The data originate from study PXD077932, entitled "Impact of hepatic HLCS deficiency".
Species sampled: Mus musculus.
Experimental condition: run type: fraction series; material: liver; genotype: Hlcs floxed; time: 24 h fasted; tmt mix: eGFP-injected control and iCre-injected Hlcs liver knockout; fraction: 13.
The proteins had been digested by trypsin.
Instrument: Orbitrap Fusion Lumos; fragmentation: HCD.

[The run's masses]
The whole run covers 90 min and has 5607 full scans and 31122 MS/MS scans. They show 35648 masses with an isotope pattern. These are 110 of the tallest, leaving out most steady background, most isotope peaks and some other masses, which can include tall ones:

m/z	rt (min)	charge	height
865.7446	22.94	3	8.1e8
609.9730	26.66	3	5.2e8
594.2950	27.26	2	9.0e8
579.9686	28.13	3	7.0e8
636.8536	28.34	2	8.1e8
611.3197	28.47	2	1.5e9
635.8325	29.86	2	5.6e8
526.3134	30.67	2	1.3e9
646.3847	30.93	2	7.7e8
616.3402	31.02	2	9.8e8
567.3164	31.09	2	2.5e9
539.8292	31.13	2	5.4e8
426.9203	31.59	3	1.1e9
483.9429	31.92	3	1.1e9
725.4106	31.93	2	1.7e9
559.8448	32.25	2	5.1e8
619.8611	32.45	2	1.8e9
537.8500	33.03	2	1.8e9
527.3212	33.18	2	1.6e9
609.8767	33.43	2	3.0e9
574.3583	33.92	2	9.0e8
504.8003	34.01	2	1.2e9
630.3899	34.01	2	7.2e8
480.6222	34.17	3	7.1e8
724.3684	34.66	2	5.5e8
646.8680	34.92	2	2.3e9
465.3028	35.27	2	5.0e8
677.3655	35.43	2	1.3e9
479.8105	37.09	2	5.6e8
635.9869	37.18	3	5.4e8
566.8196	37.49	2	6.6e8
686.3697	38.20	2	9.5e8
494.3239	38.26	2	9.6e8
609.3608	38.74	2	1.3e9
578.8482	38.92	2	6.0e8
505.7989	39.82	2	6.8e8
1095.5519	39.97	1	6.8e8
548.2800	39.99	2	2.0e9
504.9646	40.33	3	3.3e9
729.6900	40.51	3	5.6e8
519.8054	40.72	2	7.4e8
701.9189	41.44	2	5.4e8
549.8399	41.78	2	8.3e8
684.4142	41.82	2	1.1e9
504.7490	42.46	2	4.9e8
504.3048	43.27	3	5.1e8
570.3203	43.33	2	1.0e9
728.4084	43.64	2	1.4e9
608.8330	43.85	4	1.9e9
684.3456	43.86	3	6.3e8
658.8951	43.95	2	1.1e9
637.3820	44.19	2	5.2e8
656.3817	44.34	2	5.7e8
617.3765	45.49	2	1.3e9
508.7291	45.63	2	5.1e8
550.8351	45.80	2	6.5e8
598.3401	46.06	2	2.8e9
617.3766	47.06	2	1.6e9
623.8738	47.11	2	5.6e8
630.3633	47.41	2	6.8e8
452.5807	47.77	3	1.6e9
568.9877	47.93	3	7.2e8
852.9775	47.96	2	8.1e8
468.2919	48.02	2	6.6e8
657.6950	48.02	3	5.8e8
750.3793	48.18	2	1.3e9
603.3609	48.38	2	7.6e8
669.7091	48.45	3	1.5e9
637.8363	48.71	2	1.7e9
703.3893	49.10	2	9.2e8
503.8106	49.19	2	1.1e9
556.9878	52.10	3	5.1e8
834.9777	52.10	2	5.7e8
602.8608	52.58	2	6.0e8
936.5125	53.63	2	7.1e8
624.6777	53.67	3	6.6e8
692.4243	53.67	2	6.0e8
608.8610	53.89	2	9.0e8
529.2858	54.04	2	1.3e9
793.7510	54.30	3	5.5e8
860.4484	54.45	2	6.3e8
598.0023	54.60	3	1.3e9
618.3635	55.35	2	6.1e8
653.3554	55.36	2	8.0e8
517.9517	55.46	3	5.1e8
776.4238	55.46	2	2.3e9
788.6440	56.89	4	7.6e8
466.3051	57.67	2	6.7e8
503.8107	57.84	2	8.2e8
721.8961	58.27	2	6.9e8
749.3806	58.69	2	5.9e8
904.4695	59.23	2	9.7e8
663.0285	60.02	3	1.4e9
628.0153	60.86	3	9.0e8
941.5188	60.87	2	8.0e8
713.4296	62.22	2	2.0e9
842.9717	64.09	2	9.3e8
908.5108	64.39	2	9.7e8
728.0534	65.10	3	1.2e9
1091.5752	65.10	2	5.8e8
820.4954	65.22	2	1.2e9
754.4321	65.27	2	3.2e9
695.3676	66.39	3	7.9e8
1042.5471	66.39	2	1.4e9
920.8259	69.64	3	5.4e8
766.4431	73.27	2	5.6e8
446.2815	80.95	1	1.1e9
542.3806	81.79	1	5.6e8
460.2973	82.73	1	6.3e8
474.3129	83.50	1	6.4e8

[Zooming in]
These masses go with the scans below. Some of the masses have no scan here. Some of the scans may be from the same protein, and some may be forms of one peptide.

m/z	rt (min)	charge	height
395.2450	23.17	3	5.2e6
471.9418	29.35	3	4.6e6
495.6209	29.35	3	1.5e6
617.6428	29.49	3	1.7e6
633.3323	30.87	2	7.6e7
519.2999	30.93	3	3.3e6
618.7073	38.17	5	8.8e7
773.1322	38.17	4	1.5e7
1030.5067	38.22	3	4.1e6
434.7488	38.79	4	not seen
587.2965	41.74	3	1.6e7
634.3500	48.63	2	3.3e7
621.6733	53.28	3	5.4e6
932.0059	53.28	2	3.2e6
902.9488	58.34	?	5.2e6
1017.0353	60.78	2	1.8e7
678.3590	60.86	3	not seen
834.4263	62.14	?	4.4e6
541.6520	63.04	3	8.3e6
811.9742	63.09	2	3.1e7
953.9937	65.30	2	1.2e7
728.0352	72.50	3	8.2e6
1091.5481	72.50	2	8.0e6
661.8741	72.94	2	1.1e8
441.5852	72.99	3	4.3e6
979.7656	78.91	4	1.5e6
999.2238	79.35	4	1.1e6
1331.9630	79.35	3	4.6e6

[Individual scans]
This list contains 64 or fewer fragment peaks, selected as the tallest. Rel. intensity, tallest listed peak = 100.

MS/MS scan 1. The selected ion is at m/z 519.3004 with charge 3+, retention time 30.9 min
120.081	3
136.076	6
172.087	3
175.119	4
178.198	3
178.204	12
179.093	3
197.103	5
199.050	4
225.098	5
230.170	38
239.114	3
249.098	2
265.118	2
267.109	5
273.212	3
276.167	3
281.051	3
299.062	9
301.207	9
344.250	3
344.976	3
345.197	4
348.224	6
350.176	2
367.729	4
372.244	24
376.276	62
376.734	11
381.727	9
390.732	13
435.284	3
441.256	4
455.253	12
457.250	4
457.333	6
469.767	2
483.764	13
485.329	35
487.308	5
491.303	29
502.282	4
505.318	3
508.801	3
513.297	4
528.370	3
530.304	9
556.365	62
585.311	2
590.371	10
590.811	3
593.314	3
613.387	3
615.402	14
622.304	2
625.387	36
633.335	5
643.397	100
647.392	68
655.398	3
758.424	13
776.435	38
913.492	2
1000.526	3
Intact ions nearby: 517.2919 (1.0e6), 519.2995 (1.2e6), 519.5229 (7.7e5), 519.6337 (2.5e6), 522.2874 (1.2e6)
ID: [+229.1629]-AAIASHEGVDK[+229.1629]
P(correct): 0.99
Next best: none
Source protein: Aldehyde dehydrogenase, mitochondrial (Aldh2, P47738)
Peak labels: 197.103 int. SH-CO | 225.098 int. SH | 230.170 cleaved tag | 239.114 int. HE-CO | 249.098 int. HE-H2O | 267.109 int. HE | 273.212 a1+ | 301.207 b1+ | 344.250 a2+ | 372.244 b2+ | 376.276 y1+ | 381.727 b6-H2O++ | 390.732 b6++ | 455.253 b7++ | 457.250 y6++ | 457.333 a3+ | 483.764 b8++ | 485.329 b3+ | 491.303 y2+ | 513.297 precursor-H2O+++ | 528.370 a4+ | 556.365 b4+ | 590.371 y3+ | 590.811 b10++ | 615.402 a5+ | 625.387 b5-H2O+ | 643.397 b5+ | 647.392 y4+ | 758.424 y5-H2O+ | 776.435 y5+ | 913.492 y6+ | 1000.526 y7+

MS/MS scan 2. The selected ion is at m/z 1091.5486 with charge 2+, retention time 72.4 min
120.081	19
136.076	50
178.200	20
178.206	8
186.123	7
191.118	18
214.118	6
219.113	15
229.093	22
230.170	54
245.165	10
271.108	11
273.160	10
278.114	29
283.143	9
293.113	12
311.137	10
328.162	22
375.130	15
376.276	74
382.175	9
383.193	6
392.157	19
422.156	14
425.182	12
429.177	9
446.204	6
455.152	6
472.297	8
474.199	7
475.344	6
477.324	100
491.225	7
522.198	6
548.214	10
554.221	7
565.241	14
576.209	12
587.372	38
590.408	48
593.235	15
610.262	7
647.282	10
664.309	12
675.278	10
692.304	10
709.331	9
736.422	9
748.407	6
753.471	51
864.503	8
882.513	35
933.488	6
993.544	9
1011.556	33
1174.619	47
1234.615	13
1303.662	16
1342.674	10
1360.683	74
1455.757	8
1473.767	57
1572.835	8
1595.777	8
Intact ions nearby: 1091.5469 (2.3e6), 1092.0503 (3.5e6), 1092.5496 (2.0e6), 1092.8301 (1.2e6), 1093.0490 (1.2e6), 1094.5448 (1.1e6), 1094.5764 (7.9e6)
ID: AFYNNVLGEYEEYITK[+229.1629]
P(correct): 0.99
Next best: none
Source protein: Ornithine aminotransferase, mitochondrial (Oat, P29758)
Peak labels: 120.081 immonium F | 136.076 immonium Y | 186.123 int. NV-CO | 191.118 a2+ | 214.118 int. NV | 219.113 b2+ | 229.093 int. NN | 230.170 cleaved tag | 278.114 int. YN | 283.143 int. FY-CO | 293.113 int. EY | 311.137 int. FY | 328.162 int. NNV | 376.276 y1+ | 382.175 b3+ | 392.157 int. YNN | 422.156 int. EYE | 425.182 int. FYN | 477.324 y2+ | 491.225 int. YNNV | 590.408 y3+ | 593.235 b5-NH3+ | 610.262 b5+ | 692.304 b6-NH3+ | 709.331 b6+ | 753.471 y4+ | 864.503 y5-H2O+ | 882.513 y5+ | 993.544 y6-H2O+ | 1011.556 y6+ | 1174.619 y7+ | 1303.662 y8+ | 1342.674 y9-H2O+ | 1360.683 y9+ | 1455.757 y10-H2O+ | 1473.767 y10+ | 1572.835 y11+

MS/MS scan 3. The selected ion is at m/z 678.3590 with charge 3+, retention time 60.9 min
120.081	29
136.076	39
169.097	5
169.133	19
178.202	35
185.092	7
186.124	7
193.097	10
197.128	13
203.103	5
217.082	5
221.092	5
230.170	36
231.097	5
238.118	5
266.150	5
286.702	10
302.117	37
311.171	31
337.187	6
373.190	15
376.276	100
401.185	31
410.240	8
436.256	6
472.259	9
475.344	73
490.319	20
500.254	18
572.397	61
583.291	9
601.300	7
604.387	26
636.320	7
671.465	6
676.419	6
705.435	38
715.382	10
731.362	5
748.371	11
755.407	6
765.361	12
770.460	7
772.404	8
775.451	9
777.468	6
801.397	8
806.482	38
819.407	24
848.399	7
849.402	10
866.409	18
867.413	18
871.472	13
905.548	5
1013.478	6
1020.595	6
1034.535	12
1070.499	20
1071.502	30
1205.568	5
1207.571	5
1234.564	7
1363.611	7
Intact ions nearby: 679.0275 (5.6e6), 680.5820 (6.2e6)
ID: [+229.1629]-YNEETFGYEVPVK[+229.1629]
P(correct): 0.99
Next best: none
Source protein: Malectin (Mlec, Q6ZQI3)
Peak labels: 120.081 immonium F | 136.076 immonium Y | 230.170 cleaved tag | 286.702 y3++ | 376.276 y1+ | 475.344 y2+ | 572.397 y3+ | 636.320 b3+ | 671.465 y4+ | 765.361 b4+ | 848.399 b5-H2O+ | 866.409 b5+ | 867.413 b5+ M+1 | 1013.478 b6+ | 1020.595 y7+ | 1070.499 b7+

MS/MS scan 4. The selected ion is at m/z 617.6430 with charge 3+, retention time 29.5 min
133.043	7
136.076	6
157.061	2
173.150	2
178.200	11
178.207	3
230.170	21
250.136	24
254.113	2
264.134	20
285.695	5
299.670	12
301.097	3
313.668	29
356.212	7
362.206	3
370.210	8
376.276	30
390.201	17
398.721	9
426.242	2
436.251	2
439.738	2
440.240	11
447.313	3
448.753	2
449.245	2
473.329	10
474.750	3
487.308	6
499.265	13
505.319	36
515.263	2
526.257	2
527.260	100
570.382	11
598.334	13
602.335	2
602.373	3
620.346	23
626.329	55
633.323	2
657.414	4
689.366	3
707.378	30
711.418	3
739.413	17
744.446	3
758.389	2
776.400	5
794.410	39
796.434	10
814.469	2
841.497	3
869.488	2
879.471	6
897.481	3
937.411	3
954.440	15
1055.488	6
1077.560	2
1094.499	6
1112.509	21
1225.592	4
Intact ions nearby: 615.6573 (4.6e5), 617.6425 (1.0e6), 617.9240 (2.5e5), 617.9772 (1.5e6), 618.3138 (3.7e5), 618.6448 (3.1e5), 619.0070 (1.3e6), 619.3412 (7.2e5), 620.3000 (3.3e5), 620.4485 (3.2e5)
ID: [+229.1629]-C[+57.0215]HVIGTC[+57.0215]SSDEK[+229.1629]
P(correct): 0.99
Next best: none
Source protein: Prostaglandin reductase-3 (Ptgr3, Q8BGC4)
Peak labels: 133.043 immonium C(cam) | 230.170 cleaved tag | 264.134 b2++ | 313.668 b3++ | 362.206 a1+ | 370.210 b4++ | 376.276 y1+ | 390.201 b1+ | 398.721 b5++ | 440.240 b6-H2O++ | 449.245 b6++ | 487.308 y2-H2O+ | 499.265 a2+ | 505.319 y2+ | 527.260 b2+ | 598.334 a3+ | 602.335 y3-H2O+ | 620.346 y3+ | 626.329 b3+ | 689.366 y4-H2O+ | 707.378 y4+ | 711.418 a4+ | 739.413 b4+ | 776.400 y5-H2O+ | 794.410 y5+ | 796.434 b5+ | 869.488 a6+ | 879.471 b6-H2O+ | 897.481 b6+ | 937.411 y6-NH3+ | 954.440 y6+ | 1055.488 y7+ | 1094.499 y8-H2O+ | 1112.509 y8+ | 1225.592 y9+

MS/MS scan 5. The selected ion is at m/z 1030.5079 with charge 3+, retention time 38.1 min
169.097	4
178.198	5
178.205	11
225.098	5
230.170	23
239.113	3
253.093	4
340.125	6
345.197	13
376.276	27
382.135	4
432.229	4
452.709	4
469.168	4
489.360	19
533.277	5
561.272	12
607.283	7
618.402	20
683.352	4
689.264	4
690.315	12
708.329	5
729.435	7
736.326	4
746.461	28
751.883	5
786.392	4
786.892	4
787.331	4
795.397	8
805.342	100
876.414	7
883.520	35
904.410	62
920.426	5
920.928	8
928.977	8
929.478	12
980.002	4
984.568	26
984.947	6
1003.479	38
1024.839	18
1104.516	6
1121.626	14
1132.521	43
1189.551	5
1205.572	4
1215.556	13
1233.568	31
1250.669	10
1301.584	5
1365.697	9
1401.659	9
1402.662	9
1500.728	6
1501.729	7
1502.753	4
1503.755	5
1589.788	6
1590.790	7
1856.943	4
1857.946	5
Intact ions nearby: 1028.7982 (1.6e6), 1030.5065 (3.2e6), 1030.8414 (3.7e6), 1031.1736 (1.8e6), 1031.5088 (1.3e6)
ID: [+229.1629]-DSEEDVVETPAVSHDEHTHQEIK[+229.1629]
P(correct): 0.99
Next best: none
Source protein: Lipoamide acyltransferase component of branched-chain alpha-keto acid dehydrogenase complex, mitochondrial (Dbt, P53395)
Peak labels: 169.097 int. PA | 225.098 int. SH | 230.170 cleaved tag | 239.113 int. HT | 253.093 int. HD | 340.125 int. SHD | 345.197 b1+ | 376.276 y1+ | 382.135 int. HDE | 432.229 b2+ | 469.168 int. SHDE | 489.360 y2+ | 533.277 a3+ | 561.272 b3+ | 607.283 int. PAVSHD | 618.402 y3+ | 683.352 y9++ | 690.315 b4+ | 729.435 y4-NH3+ | 746.461 y4+ | 751.883 y10++ | 786.392 y11-H2O++ | 786.892 y11-NH3++ | 787.331 b5-H2O+ | 795.397 y11++ | 805.342 b5+ | 876.414 a6+ | 883.520 y5+ | 904.410 b6+ | 920.426 b15++ | 920.928 b15++ M+1 | 928.977 y14++ | 929.478 y14++ M+1 | 984.568 y6+ | 984.947 b16++ | 1003.479 b7+ | 1024.839 precursor-NH3+++ | 1121.626 y7+ | 1132.521 b8+ | 1205.572 a9+ | 1215.556 b9-H2O+ | 1233.568 b9+ | 1250.669 y8+ | 1365.697 y9+ | 1401.659 b11+ | 1402.662 b11+ M+1 | 1500.728 b12+ | 1501.729 b12+ M+1 | 1502.753 y10+ | 1503.755 y10+ M+1 | 1589.788 y11+ | 1590.790 y11+ M+1 | 1856.943 y14+ | 1857.946 y14+ M+1

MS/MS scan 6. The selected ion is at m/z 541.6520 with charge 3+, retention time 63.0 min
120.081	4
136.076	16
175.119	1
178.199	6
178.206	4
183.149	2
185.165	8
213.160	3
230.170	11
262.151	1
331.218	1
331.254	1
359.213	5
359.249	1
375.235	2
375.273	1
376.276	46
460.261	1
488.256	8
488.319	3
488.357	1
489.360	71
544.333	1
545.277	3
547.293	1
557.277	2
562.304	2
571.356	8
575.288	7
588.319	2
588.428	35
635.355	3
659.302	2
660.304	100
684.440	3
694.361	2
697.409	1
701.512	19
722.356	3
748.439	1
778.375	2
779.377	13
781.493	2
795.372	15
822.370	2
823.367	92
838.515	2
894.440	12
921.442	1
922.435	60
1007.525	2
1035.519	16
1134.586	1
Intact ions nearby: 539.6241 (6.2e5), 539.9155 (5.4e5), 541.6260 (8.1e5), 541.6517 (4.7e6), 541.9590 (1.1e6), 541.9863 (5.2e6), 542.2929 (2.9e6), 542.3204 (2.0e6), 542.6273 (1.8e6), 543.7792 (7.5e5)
ID: [+229.1629]-EEGDYVLVLK[+229.1629]
P(correct): 0.99
Next best: none
Source protein: Malectin (Mlec, Q6ZQI3)
Peak labels: 136.076 immonium Y | 185.165 int. VL-CO | 213.160 int. VL | 230.170 cleaved tag | 331.218 a1+ | 359.213 b1+ | 359.249 y1-NH3+ | 376.276 y1+ | 460.261 a2+ | 488.256 b2+ | 489.360 y2+ | 545.277 b3+ | 588.428 y3+ | 660.304 b4+ | 701.512 y4+ | 795.372 a5+ | 823.367 b5+ | 894.440 a6+ | 922.435 b6+ | 1007.525 a7+ | 1035.519 b7+ | 1134.586 b8+
Likely also present: [+229.1629]-EESFGPIM[+15.9949]IISR (3+, m/z 541.96): 175.119 y1+ | 262.151 y2+ | 375.235 y3+ | 488.319 y4+ | 575.288 b3+ | 635.355 y5+ | 722.356 b4+ | 748.439 y6+ | 779.377 b5+

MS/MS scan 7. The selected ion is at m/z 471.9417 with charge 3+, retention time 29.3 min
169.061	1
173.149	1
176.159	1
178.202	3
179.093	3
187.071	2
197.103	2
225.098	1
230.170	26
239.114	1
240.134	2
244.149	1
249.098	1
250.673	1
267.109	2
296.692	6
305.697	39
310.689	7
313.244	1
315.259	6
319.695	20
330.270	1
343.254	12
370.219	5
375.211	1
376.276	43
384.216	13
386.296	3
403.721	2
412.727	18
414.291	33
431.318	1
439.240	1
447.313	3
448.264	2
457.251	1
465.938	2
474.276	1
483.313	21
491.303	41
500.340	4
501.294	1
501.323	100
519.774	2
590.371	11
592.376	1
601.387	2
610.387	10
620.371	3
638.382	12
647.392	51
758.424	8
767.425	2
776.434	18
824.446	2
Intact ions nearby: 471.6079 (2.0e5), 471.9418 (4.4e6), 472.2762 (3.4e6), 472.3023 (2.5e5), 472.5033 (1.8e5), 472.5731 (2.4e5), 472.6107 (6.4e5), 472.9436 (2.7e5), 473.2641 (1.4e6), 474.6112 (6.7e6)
Against scan 1, this peptide measures about 142.08 Da lighter. The peaks in common include scan 1's y1+, y2+, y3+, y4+, y5+ and y6++. Shifted by that mass, divided by the ion's charge: that scan's b3+ to 343.254 (b1+ here), b4+ to 414.291 (b2+ here), b5+ to 501.323 (b3+ here), b6++ to 319.695 (b4++ here), b7++ to 384.216 (b5++ here).
ID: [+229.1629]-IASHEGVDK[+229.1629]
P(correct): 0.99
Next best: none
Source protein: Aldehyde dehydrogenase, mitochondrial (Aldh2, P47738)
Peak labels: 169.061 int. EG-H2O | 187.071 int. EG | 197.103 int. SH-CO | 225.098 int. SH | 230.170 cleaved tag | 239.114 int. HE-CO | 249.098 int. HE-H2O | 267.109 int. HE | 310.689 b4-H2O++ | 315.259 a1+ | 319.695 b4++ | 343.254 b1+ | 375.211 b5-H2O++ | 376.276 y1+ | 384.216 b5++ | 386.296 a2+ | 403.721 b6-H2O++ | 412.727 b6++ | 414.291 b2+ | 457.251 y6++ | 465.938 precursor-H2O+++ | 474.276 y2-NH3+ | 483.313 b3-H2O+ | 491.303 y2+ | 501.323 b3+ | 519.774 b8++ | 590.371 y3+ | 610.387 a4+ | 620.371 b4-H2O+ | 638.382 b4+ | 647.392 y4+ | 758.424 y5-H2O+ | 767.425 b5+ | 776.434 y5+ | 824.446 b6+

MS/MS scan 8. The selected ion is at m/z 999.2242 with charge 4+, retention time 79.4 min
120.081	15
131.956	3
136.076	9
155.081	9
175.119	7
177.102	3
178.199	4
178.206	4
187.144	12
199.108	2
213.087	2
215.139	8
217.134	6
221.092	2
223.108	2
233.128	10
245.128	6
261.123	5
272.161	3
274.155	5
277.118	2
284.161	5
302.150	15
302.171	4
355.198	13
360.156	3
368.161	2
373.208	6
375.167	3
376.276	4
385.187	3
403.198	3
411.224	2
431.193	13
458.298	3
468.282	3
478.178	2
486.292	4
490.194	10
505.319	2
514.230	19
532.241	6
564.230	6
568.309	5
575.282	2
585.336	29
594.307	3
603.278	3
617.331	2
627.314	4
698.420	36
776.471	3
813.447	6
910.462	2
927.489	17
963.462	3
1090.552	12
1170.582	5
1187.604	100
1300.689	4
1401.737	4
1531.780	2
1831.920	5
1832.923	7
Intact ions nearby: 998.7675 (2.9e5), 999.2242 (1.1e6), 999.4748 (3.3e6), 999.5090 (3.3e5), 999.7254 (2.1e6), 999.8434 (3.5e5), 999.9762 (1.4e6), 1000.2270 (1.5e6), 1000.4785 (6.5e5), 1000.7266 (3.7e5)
ID: TLSAISSSTDPTSYDGFGPFMPGFETIPYNDLPALER
P(correct): 0.90
Next best: none
Source protein: Ornithine aminotransferase, mitochondrial (Oat, P29758)
Peak labels: 120.081 immonium F | 136.076 immonium Y | 155.081 int. GP | 175.119 y1+ | 187.144 a2+ | 199.108 int. PT | 213.087 int. DP | 215.139 b2+ | 217.134 int. PF-CO | 233.128 int. PY-CO | 245.128 int. PF | 261.123 int. PY | 272.161 int. LSA | 277.118 int. FE | 284.161 b3-H2O+ | 302.150 int. FGP | 302.171 b3+ | 355.198 b4-H2O+ | 373.208 b4+ | 375.167 int. PYN | 411.224 int. PALE | 431.193 int. PGFE | 458.298 a5+ | 468.282 b5-H2O+ | 486.292 b5+ | 490.194 int. PYND | 532.241 int. PGFET | 564.230 int. PTSYD | 568.309 y5-NH3+ | 585.336 y5+ | 594.307 y10++ | 603.278 int. PYNDL | 698.420 y6+ | 813.447 y7+ | 910.462 y8-NH3+ | 927.489 y8+ | 963.462 b10+ | 1090.552 y9+ | 1170.582 y10-NH3+ | 1187.604 y10+ | 1300.689 y11+ | 1401.737 y12+ | 1831.920 y16+ | 1832.923 y16+ M+1

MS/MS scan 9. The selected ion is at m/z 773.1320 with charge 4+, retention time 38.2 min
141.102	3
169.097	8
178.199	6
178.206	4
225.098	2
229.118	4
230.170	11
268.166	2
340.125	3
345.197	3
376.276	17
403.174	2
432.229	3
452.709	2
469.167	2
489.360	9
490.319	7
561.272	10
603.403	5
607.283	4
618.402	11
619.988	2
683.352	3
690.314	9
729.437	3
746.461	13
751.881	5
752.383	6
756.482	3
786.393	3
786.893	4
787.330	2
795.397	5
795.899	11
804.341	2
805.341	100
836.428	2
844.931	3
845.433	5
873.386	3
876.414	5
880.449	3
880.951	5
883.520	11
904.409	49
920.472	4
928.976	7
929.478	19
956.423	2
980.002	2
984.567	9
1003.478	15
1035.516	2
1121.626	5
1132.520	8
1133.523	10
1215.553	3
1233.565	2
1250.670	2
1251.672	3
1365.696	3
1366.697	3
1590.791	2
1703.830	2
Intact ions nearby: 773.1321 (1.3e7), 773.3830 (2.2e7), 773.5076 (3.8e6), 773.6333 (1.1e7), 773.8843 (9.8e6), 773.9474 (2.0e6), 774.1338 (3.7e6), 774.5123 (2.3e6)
Same neutral mass as scan 5, in a different charge state and at about the same time. Recurring here: that scan's y6+, y7+, y8+, y9+, y9++, y10++, y11++ and y14++.
ID: [+229.1629]-DSEEDVVETPAVSHDEHTHQEIK[+229.1629]
P(correct): 0.99
Next best: none
Source protein: Lipoamide acyltransferase component of branched-chain alpha-keto acid dehydrogenase complex, mitochondrial (Dbt, P53395)
Peak labels: 141.102 int. PA-CO | 169.097 int. PA | 225.098 int. SH | 229.118 int. VE | 230.170 cleaved tag | 268.166 int. PAV | 340.125 int. SHD | 345.197 b1+ | 376.276 y1+ | 432.229 b2+ | 469.167 int. SHDE | 489.360 y2+ | 561.272 b3+ | 607.283 int. PAVSHD | 618.402 y3+ | 683.352 y9++ | 690.314 b4+ | 729.437 y4-NH3+ | 746.461 y4+ | 751.881 y10++ | 752.383 y10++ M+1 | 786.393 y11-H2O++ | 786.893 y11-H2O++ M+1 | 787.330 b5-H2O+ | 795.397 y11++ | 805.341 b5+ | 844.931 y12++ | 845.433 y12++ M+1 | 876.414 a6+ | 880.449 y13++ | 880.951 y13++ M+1 | 883.520 y5+ | 904.409 b6+ | 928.976 y14++ | 984.567 y6+ | 1003.478 b7+ | 1035.516 y16-NH3++ | 1121.626 y7+ | 1132.520 b8+ | 1133.523 b8+ M+1 | 1215.553 b9-H2O+ | 1233.565 b9+ | 1250.670 y8+ | 1251.672 y8+ M+1 | 1365.696 y9+ | 1366.697 y9+ M+1

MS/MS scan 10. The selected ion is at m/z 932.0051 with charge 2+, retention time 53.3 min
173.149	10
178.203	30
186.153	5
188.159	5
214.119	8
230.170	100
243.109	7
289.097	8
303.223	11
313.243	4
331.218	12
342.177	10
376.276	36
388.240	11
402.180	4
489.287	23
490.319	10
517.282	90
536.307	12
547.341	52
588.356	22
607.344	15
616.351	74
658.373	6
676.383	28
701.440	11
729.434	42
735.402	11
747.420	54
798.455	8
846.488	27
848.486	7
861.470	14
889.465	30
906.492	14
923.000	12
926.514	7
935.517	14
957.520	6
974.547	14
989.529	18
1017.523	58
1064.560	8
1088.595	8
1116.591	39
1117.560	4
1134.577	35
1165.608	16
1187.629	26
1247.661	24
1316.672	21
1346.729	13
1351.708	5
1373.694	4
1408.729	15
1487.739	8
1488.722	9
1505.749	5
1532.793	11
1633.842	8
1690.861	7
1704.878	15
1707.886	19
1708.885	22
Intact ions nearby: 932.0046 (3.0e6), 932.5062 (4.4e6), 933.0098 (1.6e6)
ID: [+229.1629]-TGEVIC[+57.0215]QVAEGNK[+229.1629]
P(correct): 0.99
Next best: none
Source protein: Aldehyde dehydrogenase, mitochondrial (Aldh2, P47738)
Peak labels: 230.170 cleaved tag | 289.097 int. C[+57.0215]Q | 303.223 a1+ | 331.218 b1+ | 376.276 y1+ | 388.240 b2+ | 402.180 int. IC[+57.0215]Q | 489.287 a3+ | 490.319 y2+ | 517.282 b3+ | 547.341 y3+ | 588.356 a4+ | 616.351 b4+ | 658.373 y4-H2O+ | 676.383 y4+ | 701.440 a5+ | 729.434 b5+ | 747.420 y5+ | 846.488 y6+ | 861.470 a6+ | 889.465 b6+ | 923.000 precursor-H2O++ | 957.520 y7-NH3+ | 974.547 y7+ | 989.529 a7+ | 1017.523 b7+ | 1088.595 a8+ | 1116.591 b8+ | 1117.560 y8-NH3+ | 1134.577 y8+ | 1187.629 b9+ | 1247.661 y9+ | 1316.672 b10+ | 1346.729 y10+ | 1373.694 b11+ | 1487.739 b12+ | 1532.793 y12+

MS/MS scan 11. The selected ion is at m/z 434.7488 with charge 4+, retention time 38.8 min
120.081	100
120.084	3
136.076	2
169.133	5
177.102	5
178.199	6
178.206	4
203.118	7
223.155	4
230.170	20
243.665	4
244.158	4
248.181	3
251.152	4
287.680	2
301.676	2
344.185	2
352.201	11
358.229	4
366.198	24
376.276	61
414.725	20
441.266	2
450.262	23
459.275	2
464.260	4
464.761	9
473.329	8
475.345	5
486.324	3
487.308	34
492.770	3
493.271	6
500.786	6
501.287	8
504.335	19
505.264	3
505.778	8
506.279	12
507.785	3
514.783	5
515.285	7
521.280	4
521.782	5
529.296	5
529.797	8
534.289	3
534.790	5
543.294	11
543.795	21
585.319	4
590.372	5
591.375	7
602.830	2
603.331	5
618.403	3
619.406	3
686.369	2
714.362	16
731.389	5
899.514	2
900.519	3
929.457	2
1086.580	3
ID: [+229.1629]-DRTEPVTGFQK[+229.1629]
P(correct): 0.99
Next best: none
Source protein: Lipoamide acyltransferase component of branched-chain alpha-keto acid dehydrogenase complex, mitochondrial (Dbt, P53395)
Peak labels: 120.081 immonium F | 230.170 cleaved tag | 244.158 y2-NH3++ | 251.152 b2++ | 301.676 b3++ | 366.198 b4++ | 376.276 y1+ | 414.725 b5++ | 464.260 b6++ | 486.324 y2-H2O+ | 487.308 y2-NH3+ | 504.335 y2+ | 505.778 b7-H2O++ | 514.783 b7++ | 534.289 b8-H2O++ | 543.294 b8++ | 585.319 b3-NH3+ | 714.362 b4-NH3+ | 731.389 b4+

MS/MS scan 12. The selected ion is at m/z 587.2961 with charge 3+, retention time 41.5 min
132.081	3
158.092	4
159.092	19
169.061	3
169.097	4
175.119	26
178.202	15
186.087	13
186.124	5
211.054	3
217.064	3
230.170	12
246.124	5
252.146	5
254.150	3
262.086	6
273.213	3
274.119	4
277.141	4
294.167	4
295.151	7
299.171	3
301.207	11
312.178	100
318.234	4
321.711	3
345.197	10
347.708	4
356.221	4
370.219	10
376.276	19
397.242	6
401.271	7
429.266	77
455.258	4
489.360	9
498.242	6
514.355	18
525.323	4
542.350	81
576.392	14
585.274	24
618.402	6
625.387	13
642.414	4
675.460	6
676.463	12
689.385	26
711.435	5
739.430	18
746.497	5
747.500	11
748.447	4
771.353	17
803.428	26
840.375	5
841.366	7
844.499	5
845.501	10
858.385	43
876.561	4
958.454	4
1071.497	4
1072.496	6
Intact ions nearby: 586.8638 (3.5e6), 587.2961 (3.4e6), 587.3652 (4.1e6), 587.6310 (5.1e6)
ID: [+229.1629]-AQIM[+15.9949]NVSWSADHR
P(correct): 0.99
Next best: none
Source protein: Lipoamide acyltransferase component of branched-chain alpha-keto acid dehydrogenase complex, mitochondrial (Dbt, P53395)
Peak labels: 158.092 y1-NH3+ | 159.092 immonium W | 175.119 y1+ | 230.170 cleaved tag | 246.124 int. SW-CO | 262.086 int. M[+15.9949]N | 273.213 a1+ | 274.119 int. SW | 294.167 y2-H2O+ | 295.151 y2-NH3+ | 301.207 b1+ | 312.178 y2+ | 401.271 a2+ | 429.266 b2+ | 498.242 y4+ | 514.355 a3+ | 525.323 b3-NH3+ | 542.350 b3+ | 585.274 y5+ | 625.387 b4-CH4SO+ | 689.385 b4+ | 739.430 b5-CH4SO+ | 771.353 y6+ | 803.428 b5+ | 840.375 y7-H2O+ | 841.366 y7-NH3+ | 858.385 y7+ | 1071.497 y9+

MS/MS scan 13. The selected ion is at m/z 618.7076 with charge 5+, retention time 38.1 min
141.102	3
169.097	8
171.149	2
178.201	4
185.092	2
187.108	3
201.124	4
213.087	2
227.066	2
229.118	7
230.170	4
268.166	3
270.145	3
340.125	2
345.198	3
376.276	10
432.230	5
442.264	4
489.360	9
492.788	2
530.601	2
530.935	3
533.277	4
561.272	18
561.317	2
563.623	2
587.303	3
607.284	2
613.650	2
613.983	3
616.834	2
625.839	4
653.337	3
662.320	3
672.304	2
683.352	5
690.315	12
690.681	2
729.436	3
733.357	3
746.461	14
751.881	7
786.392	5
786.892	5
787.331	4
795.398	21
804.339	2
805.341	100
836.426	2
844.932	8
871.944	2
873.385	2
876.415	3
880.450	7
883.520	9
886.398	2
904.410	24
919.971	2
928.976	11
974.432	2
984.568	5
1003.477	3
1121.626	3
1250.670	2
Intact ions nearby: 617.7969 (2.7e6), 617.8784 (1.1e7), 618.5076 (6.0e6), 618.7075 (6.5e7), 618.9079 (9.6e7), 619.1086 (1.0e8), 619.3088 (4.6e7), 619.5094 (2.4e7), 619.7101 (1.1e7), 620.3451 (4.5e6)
The same neutral mass as scan 5, in a different charge state and at about the same time. Shared peaks include that scan's y5+, y6+, y7+, y8+, y9++, y10++, y11++ and y14++.
ID: [+229.1629]-DSEEDVVETPAVSHDEHTHQEIK[+229.1629]
P(correct): 0.99
Next best: none
Source protein: Lipoamide acyltransferase component of branched-chain alpha-keto acid dehydrogenase complex, mitochondrial (Dbt, P53395)
Peak labels: 141.102 int. PA-CO | 169.097 int. PA | 187.108 int. VS | 201.124 int. VE-CO | 229.118 int. VE | 230.170 cleaved tag | 268.166 int. PAV | 270.145 int. TPA | 340.125 int. SHD | 345.198 b1+ | 376.276 y1+ | 432.230 b2+ | 442.264 y5++ | 489.360 y2+ | 492.788 y6++ | 530.601 y11+++ | 530.935 y11+++ M+1 | 533.277 a3+ | 561.272 b3+ | 561.317 y7++ | 563.623 y12+++ | 587.303 y13+++ | 607.284 int. PAVSHD | 616.834 y8-H2O++ | 625.839 y8++ | 653.337 y15+++ | 662.320 a4+ | 672.304 b4-H2O+ | 683.352 y9++ | 690.315 b4+ | 729.436 y4-NH3+ | 746.461 y4+ | 751.881 y10++ | 786.392 y11-H2O++ | 786.892 y11-H2O++ M+1 | 787.331 b5-H2O+ | 795.398 y11++ | 805.341 b5+ | 836.426 y12-NH3++ | 844.932 y12++ | 871.944 y13-NH3++ | 876.415 a6+ | 880.450 y13++ | 883.520 y5+ | 886.398 b6-H2O+ | 904.410 b6+ | 919.971 y14-H2O++ | 928.976 y14++ | 984.568 y6+ | 1003.477 b7+ | 1121.626 y7+ | 1250.670 y8+

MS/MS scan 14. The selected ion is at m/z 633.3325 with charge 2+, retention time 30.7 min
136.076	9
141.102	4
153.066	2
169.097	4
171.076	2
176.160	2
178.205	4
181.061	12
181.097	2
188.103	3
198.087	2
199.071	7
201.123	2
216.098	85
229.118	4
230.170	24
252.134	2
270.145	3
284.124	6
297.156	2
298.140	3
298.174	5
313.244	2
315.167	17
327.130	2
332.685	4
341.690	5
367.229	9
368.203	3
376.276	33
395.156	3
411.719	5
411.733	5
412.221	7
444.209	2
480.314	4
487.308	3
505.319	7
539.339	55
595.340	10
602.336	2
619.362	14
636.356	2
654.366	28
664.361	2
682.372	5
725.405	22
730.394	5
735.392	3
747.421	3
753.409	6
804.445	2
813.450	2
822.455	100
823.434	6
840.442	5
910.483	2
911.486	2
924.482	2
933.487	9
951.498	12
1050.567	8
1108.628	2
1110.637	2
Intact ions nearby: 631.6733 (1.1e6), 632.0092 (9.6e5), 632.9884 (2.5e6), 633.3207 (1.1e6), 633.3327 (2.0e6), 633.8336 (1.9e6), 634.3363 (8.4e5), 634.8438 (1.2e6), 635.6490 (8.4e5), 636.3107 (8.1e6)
ID: SQVEPADYK[+229.1629]
P(correct): 0.99
Next best: none
Source protein: Phosphatidylinositol transfer protein beta isoform (Pitpnb, P53811)
Peak labels: 136.076 immonium Y | 141.102 int. PA-CO | 169.097 int. PA | 188.103 a2+ | 198.087 b2-H2O+ | 199.071 b2-NH3+ | 201.123 int. VE-CO | 216.098 b2+ | 229.118 int. VE | 230.170 cleaved tag | 284.124 int. PAD | 297.156 b3-H2O+ | 298.140 b3-NH3+ | 315.167 b3+ | 376.276 y1+ | 411.733 y5++ | 444.209 b4+ | 539.339 y2+ | 636.356 y3-H2O+ | 654.366 y3+ | 725.405 y4+ | 804.445 y5-H2O+ | 822.455 y5+ | 933.487 y6-H2O+ | 951.498 y6+ | 1050.567 y7+

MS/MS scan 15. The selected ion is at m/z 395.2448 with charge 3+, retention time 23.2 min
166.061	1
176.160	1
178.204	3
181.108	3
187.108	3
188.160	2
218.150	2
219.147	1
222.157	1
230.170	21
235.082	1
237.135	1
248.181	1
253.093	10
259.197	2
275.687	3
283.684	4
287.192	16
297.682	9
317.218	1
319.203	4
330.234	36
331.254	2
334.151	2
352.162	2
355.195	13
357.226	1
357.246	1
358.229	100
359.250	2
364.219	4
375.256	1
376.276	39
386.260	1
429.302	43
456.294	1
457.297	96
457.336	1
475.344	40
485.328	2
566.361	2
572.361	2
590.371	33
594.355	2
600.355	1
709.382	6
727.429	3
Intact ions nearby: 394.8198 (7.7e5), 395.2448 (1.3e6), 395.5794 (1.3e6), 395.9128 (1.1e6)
ID: [+229.1629]-GAVHDVK[+229.1629]
P(correct): 0.99
Next best: none
Source protein: Dermcidin (DCD, P81605, Homo sapiens), a common contaminant
Peak labels: 230.170 cleaved tag | 237.135 int. VH | 253.093 int. HD | 259.197 a1+ | 287.192 b1+ | 297.682 b4++ | 330.234 a2+ | 352.162 int. VHD | 355.195 b5++ | 358.229 b2+ | 359.250 y1-NH3+ | 364.219 y4++ | 376.276 y1+ | 429.302 a3+ | 457.297 b3+ | 457.336 y2-H2O+ | 475.344 y2+ | 566.361 a4+ | 572.361 y3-H2O+ | 590.371 y3+ | 594.355 b4+ | 709.382 b5+ | 727.429 y4+

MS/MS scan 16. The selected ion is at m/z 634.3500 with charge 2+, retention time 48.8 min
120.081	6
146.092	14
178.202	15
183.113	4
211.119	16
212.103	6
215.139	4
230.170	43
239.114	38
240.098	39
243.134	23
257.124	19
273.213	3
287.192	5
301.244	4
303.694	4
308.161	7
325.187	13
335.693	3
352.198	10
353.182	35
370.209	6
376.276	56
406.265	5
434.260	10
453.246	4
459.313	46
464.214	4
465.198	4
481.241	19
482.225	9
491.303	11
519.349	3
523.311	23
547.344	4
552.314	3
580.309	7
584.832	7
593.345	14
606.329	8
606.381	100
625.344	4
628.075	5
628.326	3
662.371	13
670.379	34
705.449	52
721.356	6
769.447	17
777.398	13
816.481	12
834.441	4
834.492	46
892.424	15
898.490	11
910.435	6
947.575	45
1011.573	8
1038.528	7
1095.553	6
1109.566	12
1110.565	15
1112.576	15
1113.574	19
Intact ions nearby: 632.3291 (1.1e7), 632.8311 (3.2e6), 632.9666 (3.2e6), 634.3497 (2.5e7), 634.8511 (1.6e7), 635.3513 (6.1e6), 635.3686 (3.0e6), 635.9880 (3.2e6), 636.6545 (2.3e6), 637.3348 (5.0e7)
ID: [+229.1629]-GFIDDDK[+229.1629]
P(correct): 0.99
Next best: none
Source protein: Ubiquitin carboxyl-terminal hydrolase 7 (Usp7, Q6A4J8)
Peak labels: 120.081 immonium F | 230.170 cleaved tag | 287.192 b1+ | 376.276 y1+ | 406.265 a2+ | 434.260 b2+ | 491.303 y2+ | 519.349 a3+ | 547.344 b3+ | 606.329 y3+ | 625.344 precursor-H2O++ | 662.371 b4+ | 721.356 y4+ | 777.398 b5+ | 834.441 y5+ | 892.424 b6+

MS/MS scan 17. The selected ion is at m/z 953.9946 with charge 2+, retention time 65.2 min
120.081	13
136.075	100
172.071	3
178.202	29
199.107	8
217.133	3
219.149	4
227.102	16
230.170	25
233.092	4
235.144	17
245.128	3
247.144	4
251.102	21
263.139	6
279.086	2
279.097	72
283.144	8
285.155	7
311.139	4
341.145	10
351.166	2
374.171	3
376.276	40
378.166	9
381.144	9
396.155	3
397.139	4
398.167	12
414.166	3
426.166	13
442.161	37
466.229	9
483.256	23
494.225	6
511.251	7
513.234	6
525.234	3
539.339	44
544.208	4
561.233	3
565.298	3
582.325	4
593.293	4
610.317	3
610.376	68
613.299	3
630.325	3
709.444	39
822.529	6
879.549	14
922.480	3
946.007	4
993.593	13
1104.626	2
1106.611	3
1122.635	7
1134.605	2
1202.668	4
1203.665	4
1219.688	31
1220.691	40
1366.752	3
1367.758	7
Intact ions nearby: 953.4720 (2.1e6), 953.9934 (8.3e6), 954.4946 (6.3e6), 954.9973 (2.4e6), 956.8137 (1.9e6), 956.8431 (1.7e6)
ID: YDYVFPENGLVAYK[+229.1629]
P(correct): 0.99
Next best: none
Source protein: Phosphomannomutase 2 (Pmm2, Q9Z2M7)
Peak labels: 120.081 immonium F | 136.075 immonium Y | 172.071 int. NG | 199.107 int. PE-CO | 217.133 int. FP-CO | 219.149 int. VF-CO | 227.102 int. PE | 230.170 cleaved tag | 235.144 int. YV-CO | 245.128 int. FP | 247.144 int. VF | 251.102 a2+ | 263.139 int. YV | 279.097 b2+ | 285.155 int. NGL | 341.145 int. PEN | 374.171 int. FPE | 376.276 y1+ | 378.166 int. DYV | 398.167 int. PENG | 414.166 a3+ | 442.161 b3+ | 511.251 int. PENGL | 525.234 int. DYVF | 539.339 y2+ | 610.317 int. PENGLV | 610.376 y3+ | 709.444 y4+ | 822.529 y5+ | 879.549 y6+ | 993.593 y7+ | 1104.626 y8-H2O+ | 1122.635 y8+ | 1202.668 y9-NH3+ | 1203.665 y9-NH3+ M+1 | 1219.688 y9+ | 1220.691 y9+ M+1 | 1366.752 y10+

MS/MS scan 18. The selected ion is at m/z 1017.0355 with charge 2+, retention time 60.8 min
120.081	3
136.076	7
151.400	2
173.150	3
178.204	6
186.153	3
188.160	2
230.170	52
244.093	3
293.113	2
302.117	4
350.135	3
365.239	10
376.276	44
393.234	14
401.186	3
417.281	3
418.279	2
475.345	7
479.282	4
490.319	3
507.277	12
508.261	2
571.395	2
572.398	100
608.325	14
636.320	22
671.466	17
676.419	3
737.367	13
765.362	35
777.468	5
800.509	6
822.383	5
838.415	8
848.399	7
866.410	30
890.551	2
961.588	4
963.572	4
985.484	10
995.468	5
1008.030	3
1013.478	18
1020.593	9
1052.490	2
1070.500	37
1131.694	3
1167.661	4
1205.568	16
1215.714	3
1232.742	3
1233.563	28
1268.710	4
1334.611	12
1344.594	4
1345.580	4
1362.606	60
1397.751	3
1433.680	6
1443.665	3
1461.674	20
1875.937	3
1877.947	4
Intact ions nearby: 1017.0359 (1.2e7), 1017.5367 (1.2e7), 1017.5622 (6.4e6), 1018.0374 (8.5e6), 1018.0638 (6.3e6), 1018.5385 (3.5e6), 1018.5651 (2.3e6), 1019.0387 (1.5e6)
Same neutral mass as scan 3, in a different charge state and at about the same time. Shared peaks include scan 3's b5+, b6+, b7+, y1+, y2+, y3+, y4+ and y7+.
ID: [+229.1629]-YNEETFGYEVPVK[+229.1629]
P(correct): 0.99
Next best: none
Source protein: Malectin (Mlec, Q6ZQI3)
Peak labels: 120.081 immonium F | 136.076 immonium Y | 230.170 cleaved tag | 244.093 int. NE | 293.113 int. YE | 350.135 int. GYE | 365.239 a1+ | 376.276 y1+ | 393.234 b1+ | 475.345 y2+ | 479.282 a2+ | 507.277 b2+ | 572.398 y3+ | 608.325 a3+ | 636.320 b3+ | 671.466 y4+ | 737.367 a4+ | 765.362 b4+ | 800.509 y5+ | 838.415 a5+ | 848.399 b5-H2O+ | 866.410 b5+ | 963.572 y6+ | 985.484 a6+ | 995.468 b6-H2O+ | 1008.030 precursor-H2O++ | 1013.478 b6+ | 1020.593 y7+ | 1052.490 b7-H2O+ | 1070.500 b7+ | 1167.661 y8+ | 1205.568 a8+ | 1233.563 b8+ | 1268.710 y9+ | 1334.611 a9+ | 1344.594 b9-H2O+ | 1345.580 b9-NH3+ | 1362.606 b9+ | 1397.751 y10+ | 1433.680 a10+ | 1443.665 b10-H2O+ | 1461.674 b10+

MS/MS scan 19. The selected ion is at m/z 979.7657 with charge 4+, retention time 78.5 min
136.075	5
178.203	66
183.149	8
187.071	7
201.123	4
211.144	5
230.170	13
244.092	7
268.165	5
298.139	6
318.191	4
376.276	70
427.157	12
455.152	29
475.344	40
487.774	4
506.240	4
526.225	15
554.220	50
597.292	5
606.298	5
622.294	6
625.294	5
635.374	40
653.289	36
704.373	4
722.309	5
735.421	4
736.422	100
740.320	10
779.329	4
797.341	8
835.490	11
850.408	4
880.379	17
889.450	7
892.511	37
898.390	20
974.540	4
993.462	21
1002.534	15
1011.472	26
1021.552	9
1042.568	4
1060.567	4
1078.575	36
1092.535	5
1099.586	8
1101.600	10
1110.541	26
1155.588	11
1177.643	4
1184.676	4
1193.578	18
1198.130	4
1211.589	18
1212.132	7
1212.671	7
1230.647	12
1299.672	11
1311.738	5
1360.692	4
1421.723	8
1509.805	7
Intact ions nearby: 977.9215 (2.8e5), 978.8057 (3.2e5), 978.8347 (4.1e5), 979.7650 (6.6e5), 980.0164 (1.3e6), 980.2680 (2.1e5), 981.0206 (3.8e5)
ID: unassigned

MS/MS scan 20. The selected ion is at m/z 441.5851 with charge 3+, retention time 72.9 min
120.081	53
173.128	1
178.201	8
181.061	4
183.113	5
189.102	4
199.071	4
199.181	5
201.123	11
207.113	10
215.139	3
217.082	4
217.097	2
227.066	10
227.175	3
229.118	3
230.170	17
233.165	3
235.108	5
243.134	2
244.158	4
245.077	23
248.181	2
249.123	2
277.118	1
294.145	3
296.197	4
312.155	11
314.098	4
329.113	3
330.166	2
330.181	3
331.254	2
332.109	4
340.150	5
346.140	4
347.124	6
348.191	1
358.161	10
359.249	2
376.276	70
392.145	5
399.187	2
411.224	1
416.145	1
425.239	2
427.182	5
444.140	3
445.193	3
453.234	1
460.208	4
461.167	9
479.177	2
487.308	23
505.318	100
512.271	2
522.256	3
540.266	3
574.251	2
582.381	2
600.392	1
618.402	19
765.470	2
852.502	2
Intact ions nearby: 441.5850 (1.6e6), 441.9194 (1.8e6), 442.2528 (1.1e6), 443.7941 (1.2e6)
ID: EDILSFLEK[+229.1629]
P(correct): 0.99
Next best: none
Source protein: Lipoamide acyltransferase component of branched-chain alpha-keto acid dehydrogenase complex, mitochondrial (Dbt, P53395)
Peak labels: 120.081 immonium F | 173.128 int. LS-CO | 183.113 int. LS-H2O | 199.181 int. IL-CO | 201.123 int. LS | 207.113 int. SF-CO | 215.139 int. LE-CO | 217.082 a2+ | 217.097 int. SF-H2O | 227.066 b2-H2O+ | 227.175 int. IL | 229.118 int. DI | 230.170 cleaved tag | 235.108 int. SF | 243.134 int. LE | 244.158 y2-H2O++ | 245.077 b2+ | 330.166 a3+ | 330.181 int. LSF-H2O | 340.150 b3-H2O+ | 348.191 int. LSF | 358.161 b3+ | 359.249 y1-NH3+ | 376.276 y1+ | 453.234 b4-H2O+ | 487.308 y2-H2O+ | 505.318 y2+ | 540.266 b5-H2O+ | 600.392 y3-H2O+ | 618.402 y3+ | 765.470 y4+ | 852.502 y5+

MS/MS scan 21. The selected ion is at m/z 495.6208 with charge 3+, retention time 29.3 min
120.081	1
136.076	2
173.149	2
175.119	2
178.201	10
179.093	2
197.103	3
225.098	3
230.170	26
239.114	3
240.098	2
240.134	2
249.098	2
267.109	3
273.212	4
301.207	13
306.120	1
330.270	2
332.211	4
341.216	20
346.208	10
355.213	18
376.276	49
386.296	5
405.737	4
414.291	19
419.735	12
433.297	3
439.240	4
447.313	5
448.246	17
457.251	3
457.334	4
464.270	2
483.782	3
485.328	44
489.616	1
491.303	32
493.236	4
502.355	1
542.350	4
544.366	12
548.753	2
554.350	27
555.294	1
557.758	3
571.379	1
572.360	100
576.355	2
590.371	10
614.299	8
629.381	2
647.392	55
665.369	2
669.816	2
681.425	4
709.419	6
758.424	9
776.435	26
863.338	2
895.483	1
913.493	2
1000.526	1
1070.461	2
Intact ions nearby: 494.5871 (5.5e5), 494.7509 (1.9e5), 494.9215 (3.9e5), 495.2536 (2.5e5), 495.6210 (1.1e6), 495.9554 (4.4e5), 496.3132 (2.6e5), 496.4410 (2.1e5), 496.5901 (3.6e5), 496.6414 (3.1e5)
Relative to scan 7, the neutral mass is about 71.04 Da heavier. The two peak together, so the shorter may have broken off the longer in the ion source. Shared peaks include that scan's y1+, y2+, y3+, y4+, y5+ and y6++. Shifted by that mass, divided by the ion's charge: that scan's b1+ to 414.291 (b2+ here), b2+ to 485.328 (b3+ here), b3+ to 572.360 (b4+ here), b4+ to 709.419 (b5+ here), b4++ to 355.213 (b5++ here).
ID: [+229.1629]-AIASHEGVDK[+229.1629]
P(correct): 0.99
Next best: none
Source protein: Aldehyde dehydrogenase, mitochondrial (Aldh2, P47738)
Peak labels: 197.103 int. SH-CO | 225.098 int. SH | 230.170 cleaved tag | 239.114 int. HE-CO | 249.098 int. HE-H2O | 267.109 int. HE | 273.212 a1+ | 301.207 b1+ | 346.208 b5-H2O++ | 355.213 b5++ | 376.276 y1+ | 386.296 a2+ | 414.291 b2+ | 419.735 b6++ | 439.240 b7-H2O++ | 448.246 b7++ | 457.251 y6++ | 457.334 a3+ | 485.328 b3+ | 489.616 precursor-H2O+++ | 491.303 y2+ | 544.366 a4+ | 554.350 b4-H2O+ | 555.294 b9++ | 572.360 b4+ | 590.371 y3+ | 629.381 y4-H2O+ | 647.392 y4+ | 681.425 a5+ | 709.419 b5+ | 758.424 y5-H2O+ | 776.435 y5+ | 895.483 b7+ | 913.493 y6+ | 1000.526 y7+

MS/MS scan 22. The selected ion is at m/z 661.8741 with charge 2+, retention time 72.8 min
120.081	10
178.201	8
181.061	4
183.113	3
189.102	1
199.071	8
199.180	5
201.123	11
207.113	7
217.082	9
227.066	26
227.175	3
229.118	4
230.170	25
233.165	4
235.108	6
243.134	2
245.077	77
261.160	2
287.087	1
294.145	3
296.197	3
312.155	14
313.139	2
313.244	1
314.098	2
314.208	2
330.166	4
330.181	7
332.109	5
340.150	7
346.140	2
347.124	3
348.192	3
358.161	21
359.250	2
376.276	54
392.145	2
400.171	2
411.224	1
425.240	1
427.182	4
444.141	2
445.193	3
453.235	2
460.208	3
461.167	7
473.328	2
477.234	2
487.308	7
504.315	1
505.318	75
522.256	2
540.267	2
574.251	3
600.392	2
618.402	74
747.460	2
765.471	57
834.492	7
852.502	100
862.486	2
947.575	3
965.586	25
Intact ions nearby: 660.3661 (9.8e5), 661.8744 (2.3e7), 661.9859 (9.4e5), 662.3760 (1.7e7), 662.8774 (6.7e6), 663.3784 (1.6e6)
Same neutral mass as scan 20, in a different charge state and at about the same time. The peaks in common include that scan's b2+, b3+, y1+, y2+, y3+, y4+ and y5+.
ID: EDILSFLEK[+229.1629]
P(correct): 0.99
Next best: none
Source protein: Lipoamide acyltransferase component of branched-chain alpha-keto acid dehydrogenase complex, mitochondrial (Dbt, P53395)
Peak labels: 120.081 immonium F | 183.113 int. LS-H2O | 199.180 int. IL-CO | 201.123 int. LS | 207.113 int. SF-CO | 217.082 a2+ | 227.066 b2-H2O+ | 227.175 int. IL | 229.118 int. DI | 230.170 cleaved tag | 233.165 int. FL-CO | 235.108 int. SF | 243.134 int. LE | 245.077 b2+ | 261.160 int. FL | 296.197 int. ILS-H2O | 314.208 int. ILS | 330.166 a3+ | 330.181 int. LSF-H2O | 340.150 b3-H2O+ | 348.192 int. LSF | 358.161 b3+ | 359.250 y1-NH3+ | 376.276 y1+ | 453.235 b4-H2O+ | 477.234 int. SFLE | 487.308 y2-H2O+ | 505.318 y2+ | 540.267 b5-H2O+ | 600.392 y3-H2O+ | 618.402 y3+ | 747.460 y4-H2O+ | 765.471 y4+ | 834.492 y5-H2O+ | 852.502 y5+ | 947.575 y6-H2O+ | 965.586 y6+

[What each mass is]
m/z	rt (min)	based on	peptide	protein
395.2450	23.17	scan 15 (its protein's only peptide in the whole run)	[+229.1629]-GAVHDVK[+229.1629]	DCD of Homo sapiens, a contaminant (rests on one peptide)
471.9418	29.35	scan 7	[+229.1629]-IASHEGVDK[+229.1629]	Aldh2
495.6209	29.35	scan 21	[+229.1629]-AIASHEGVDK[+229.1629]	Aldh2
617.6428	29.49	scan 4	[+229.1629]-C[+57.0215]HVIGTC[+57.0215]SSDEK[+229.1629]	Ptgr3
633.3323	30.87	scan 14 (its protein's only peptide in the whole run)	SQVEPADYK[+229.1629]	Pitpnb (rests on one peptide)
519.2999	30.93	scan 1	[+229.1629]-AAIASHEGVDK[+229.1629]	Aldh2
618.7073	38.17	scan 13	[+229.1629]-DSEEDVVETPAVSHDEHTHQEIK[+229.1629]	Dbt
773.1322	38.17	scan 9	[+229.1629]-DSEEDVVETPAVSHDEHTHQEIK[+229.1629]	Dbt
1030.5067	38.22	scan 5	[+229.1629]-DSEEDVVETPAVSHDEHTHQEIK[+229.1629]	Dbt
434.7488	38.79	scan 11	[+229.1629]-DRTEPVTGFQK[+229.1629]	Dbt
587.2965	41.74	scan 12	[+229.1629]-AQIM[+15.9949]NVSWSADHR	Dbt
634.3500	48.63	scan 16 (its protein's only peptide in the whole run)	[+229.1629]-GFIDDDK[+229.1629]	Usp7 (rests on one peptide)
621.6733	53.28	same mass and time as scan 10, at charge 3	[+229.1629]-TGEVIC[+57.0215]QVAEGNK[+229.1629]	Aldh2
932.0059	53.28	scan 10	[+229.1629]-TGEVIC[+57.0215]QVAEGNK[+229.1629]	Aldh2
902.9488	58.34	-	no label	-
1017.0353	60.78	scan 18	[+229.1629]-YNEETFGYEVPVK[+229.1629]	Mlec
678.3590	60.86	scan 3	[+229.1629]-YNEETFGYEVPVK[+229.1629]	Mlec
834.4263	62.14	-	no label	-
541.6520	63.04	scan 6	[+229.1629]-EEGDYVLVLK[+229.1629]	Mlec
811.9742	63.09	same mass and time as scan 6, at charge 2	[+229.1629]-EEGDYVLVLK[+229.1629]	Mlec
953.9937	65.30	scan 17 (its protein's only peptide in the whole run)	YDYVFPENGLVAYK[+229.1629]	Pmm2 (rests on one peptide)
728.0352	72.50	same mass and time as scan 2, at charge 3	AFYNNVLGEYEEYITK[+229.1629]	Oat
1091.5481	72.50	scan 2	AFYNNVLGEYEEYITK[+229.1629]	Oat
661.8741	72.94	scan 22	EDILSFLEK[+229.1629]	Dbt
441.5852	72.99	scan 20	EDILSFLEK[+229.1629]	Dbt
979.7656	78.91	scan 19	no label	-
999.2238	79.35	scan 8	TLSAISSSTDPTSYDGFGPFMPGFETIPYNDLPALER	Oat
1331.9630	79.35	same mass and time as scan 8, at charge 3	TLSAISSSTDPTSYDGFGPFMPGFETIPYNDLPALER	Oat

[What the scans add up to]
- Scans 1, 7, 10 and 21: 4 peptides of Aldehyde dehydrogenase, mitochondrial (Aldh2, P47738). These scans cover residues 63-75 and 249-259 of its 519 residues.
- Scans 2 and 8: 2 peptides of Ornithine aminotransferase, mitochondrial (Oat, P29758). These scans cover residues 114-129 and 181-217 of its 439 residues.
- Scans 3, 6 and 18: 2 peptides of Malectin (Mlec, Q6ZQI3). These scans cover residues 103-125 of its 291 residues.
- Scans 5, 9, 11, 12, 13, 20 and 22: 4 peptides of Lipoamide acyltransferase component of branched-chain alpha-keto acid dehydrogenase complex, mitochondrial (Dbt, P53395). These scans cover residues 145-167, 203-211, 251-261 and 441-453 of its 482 residues.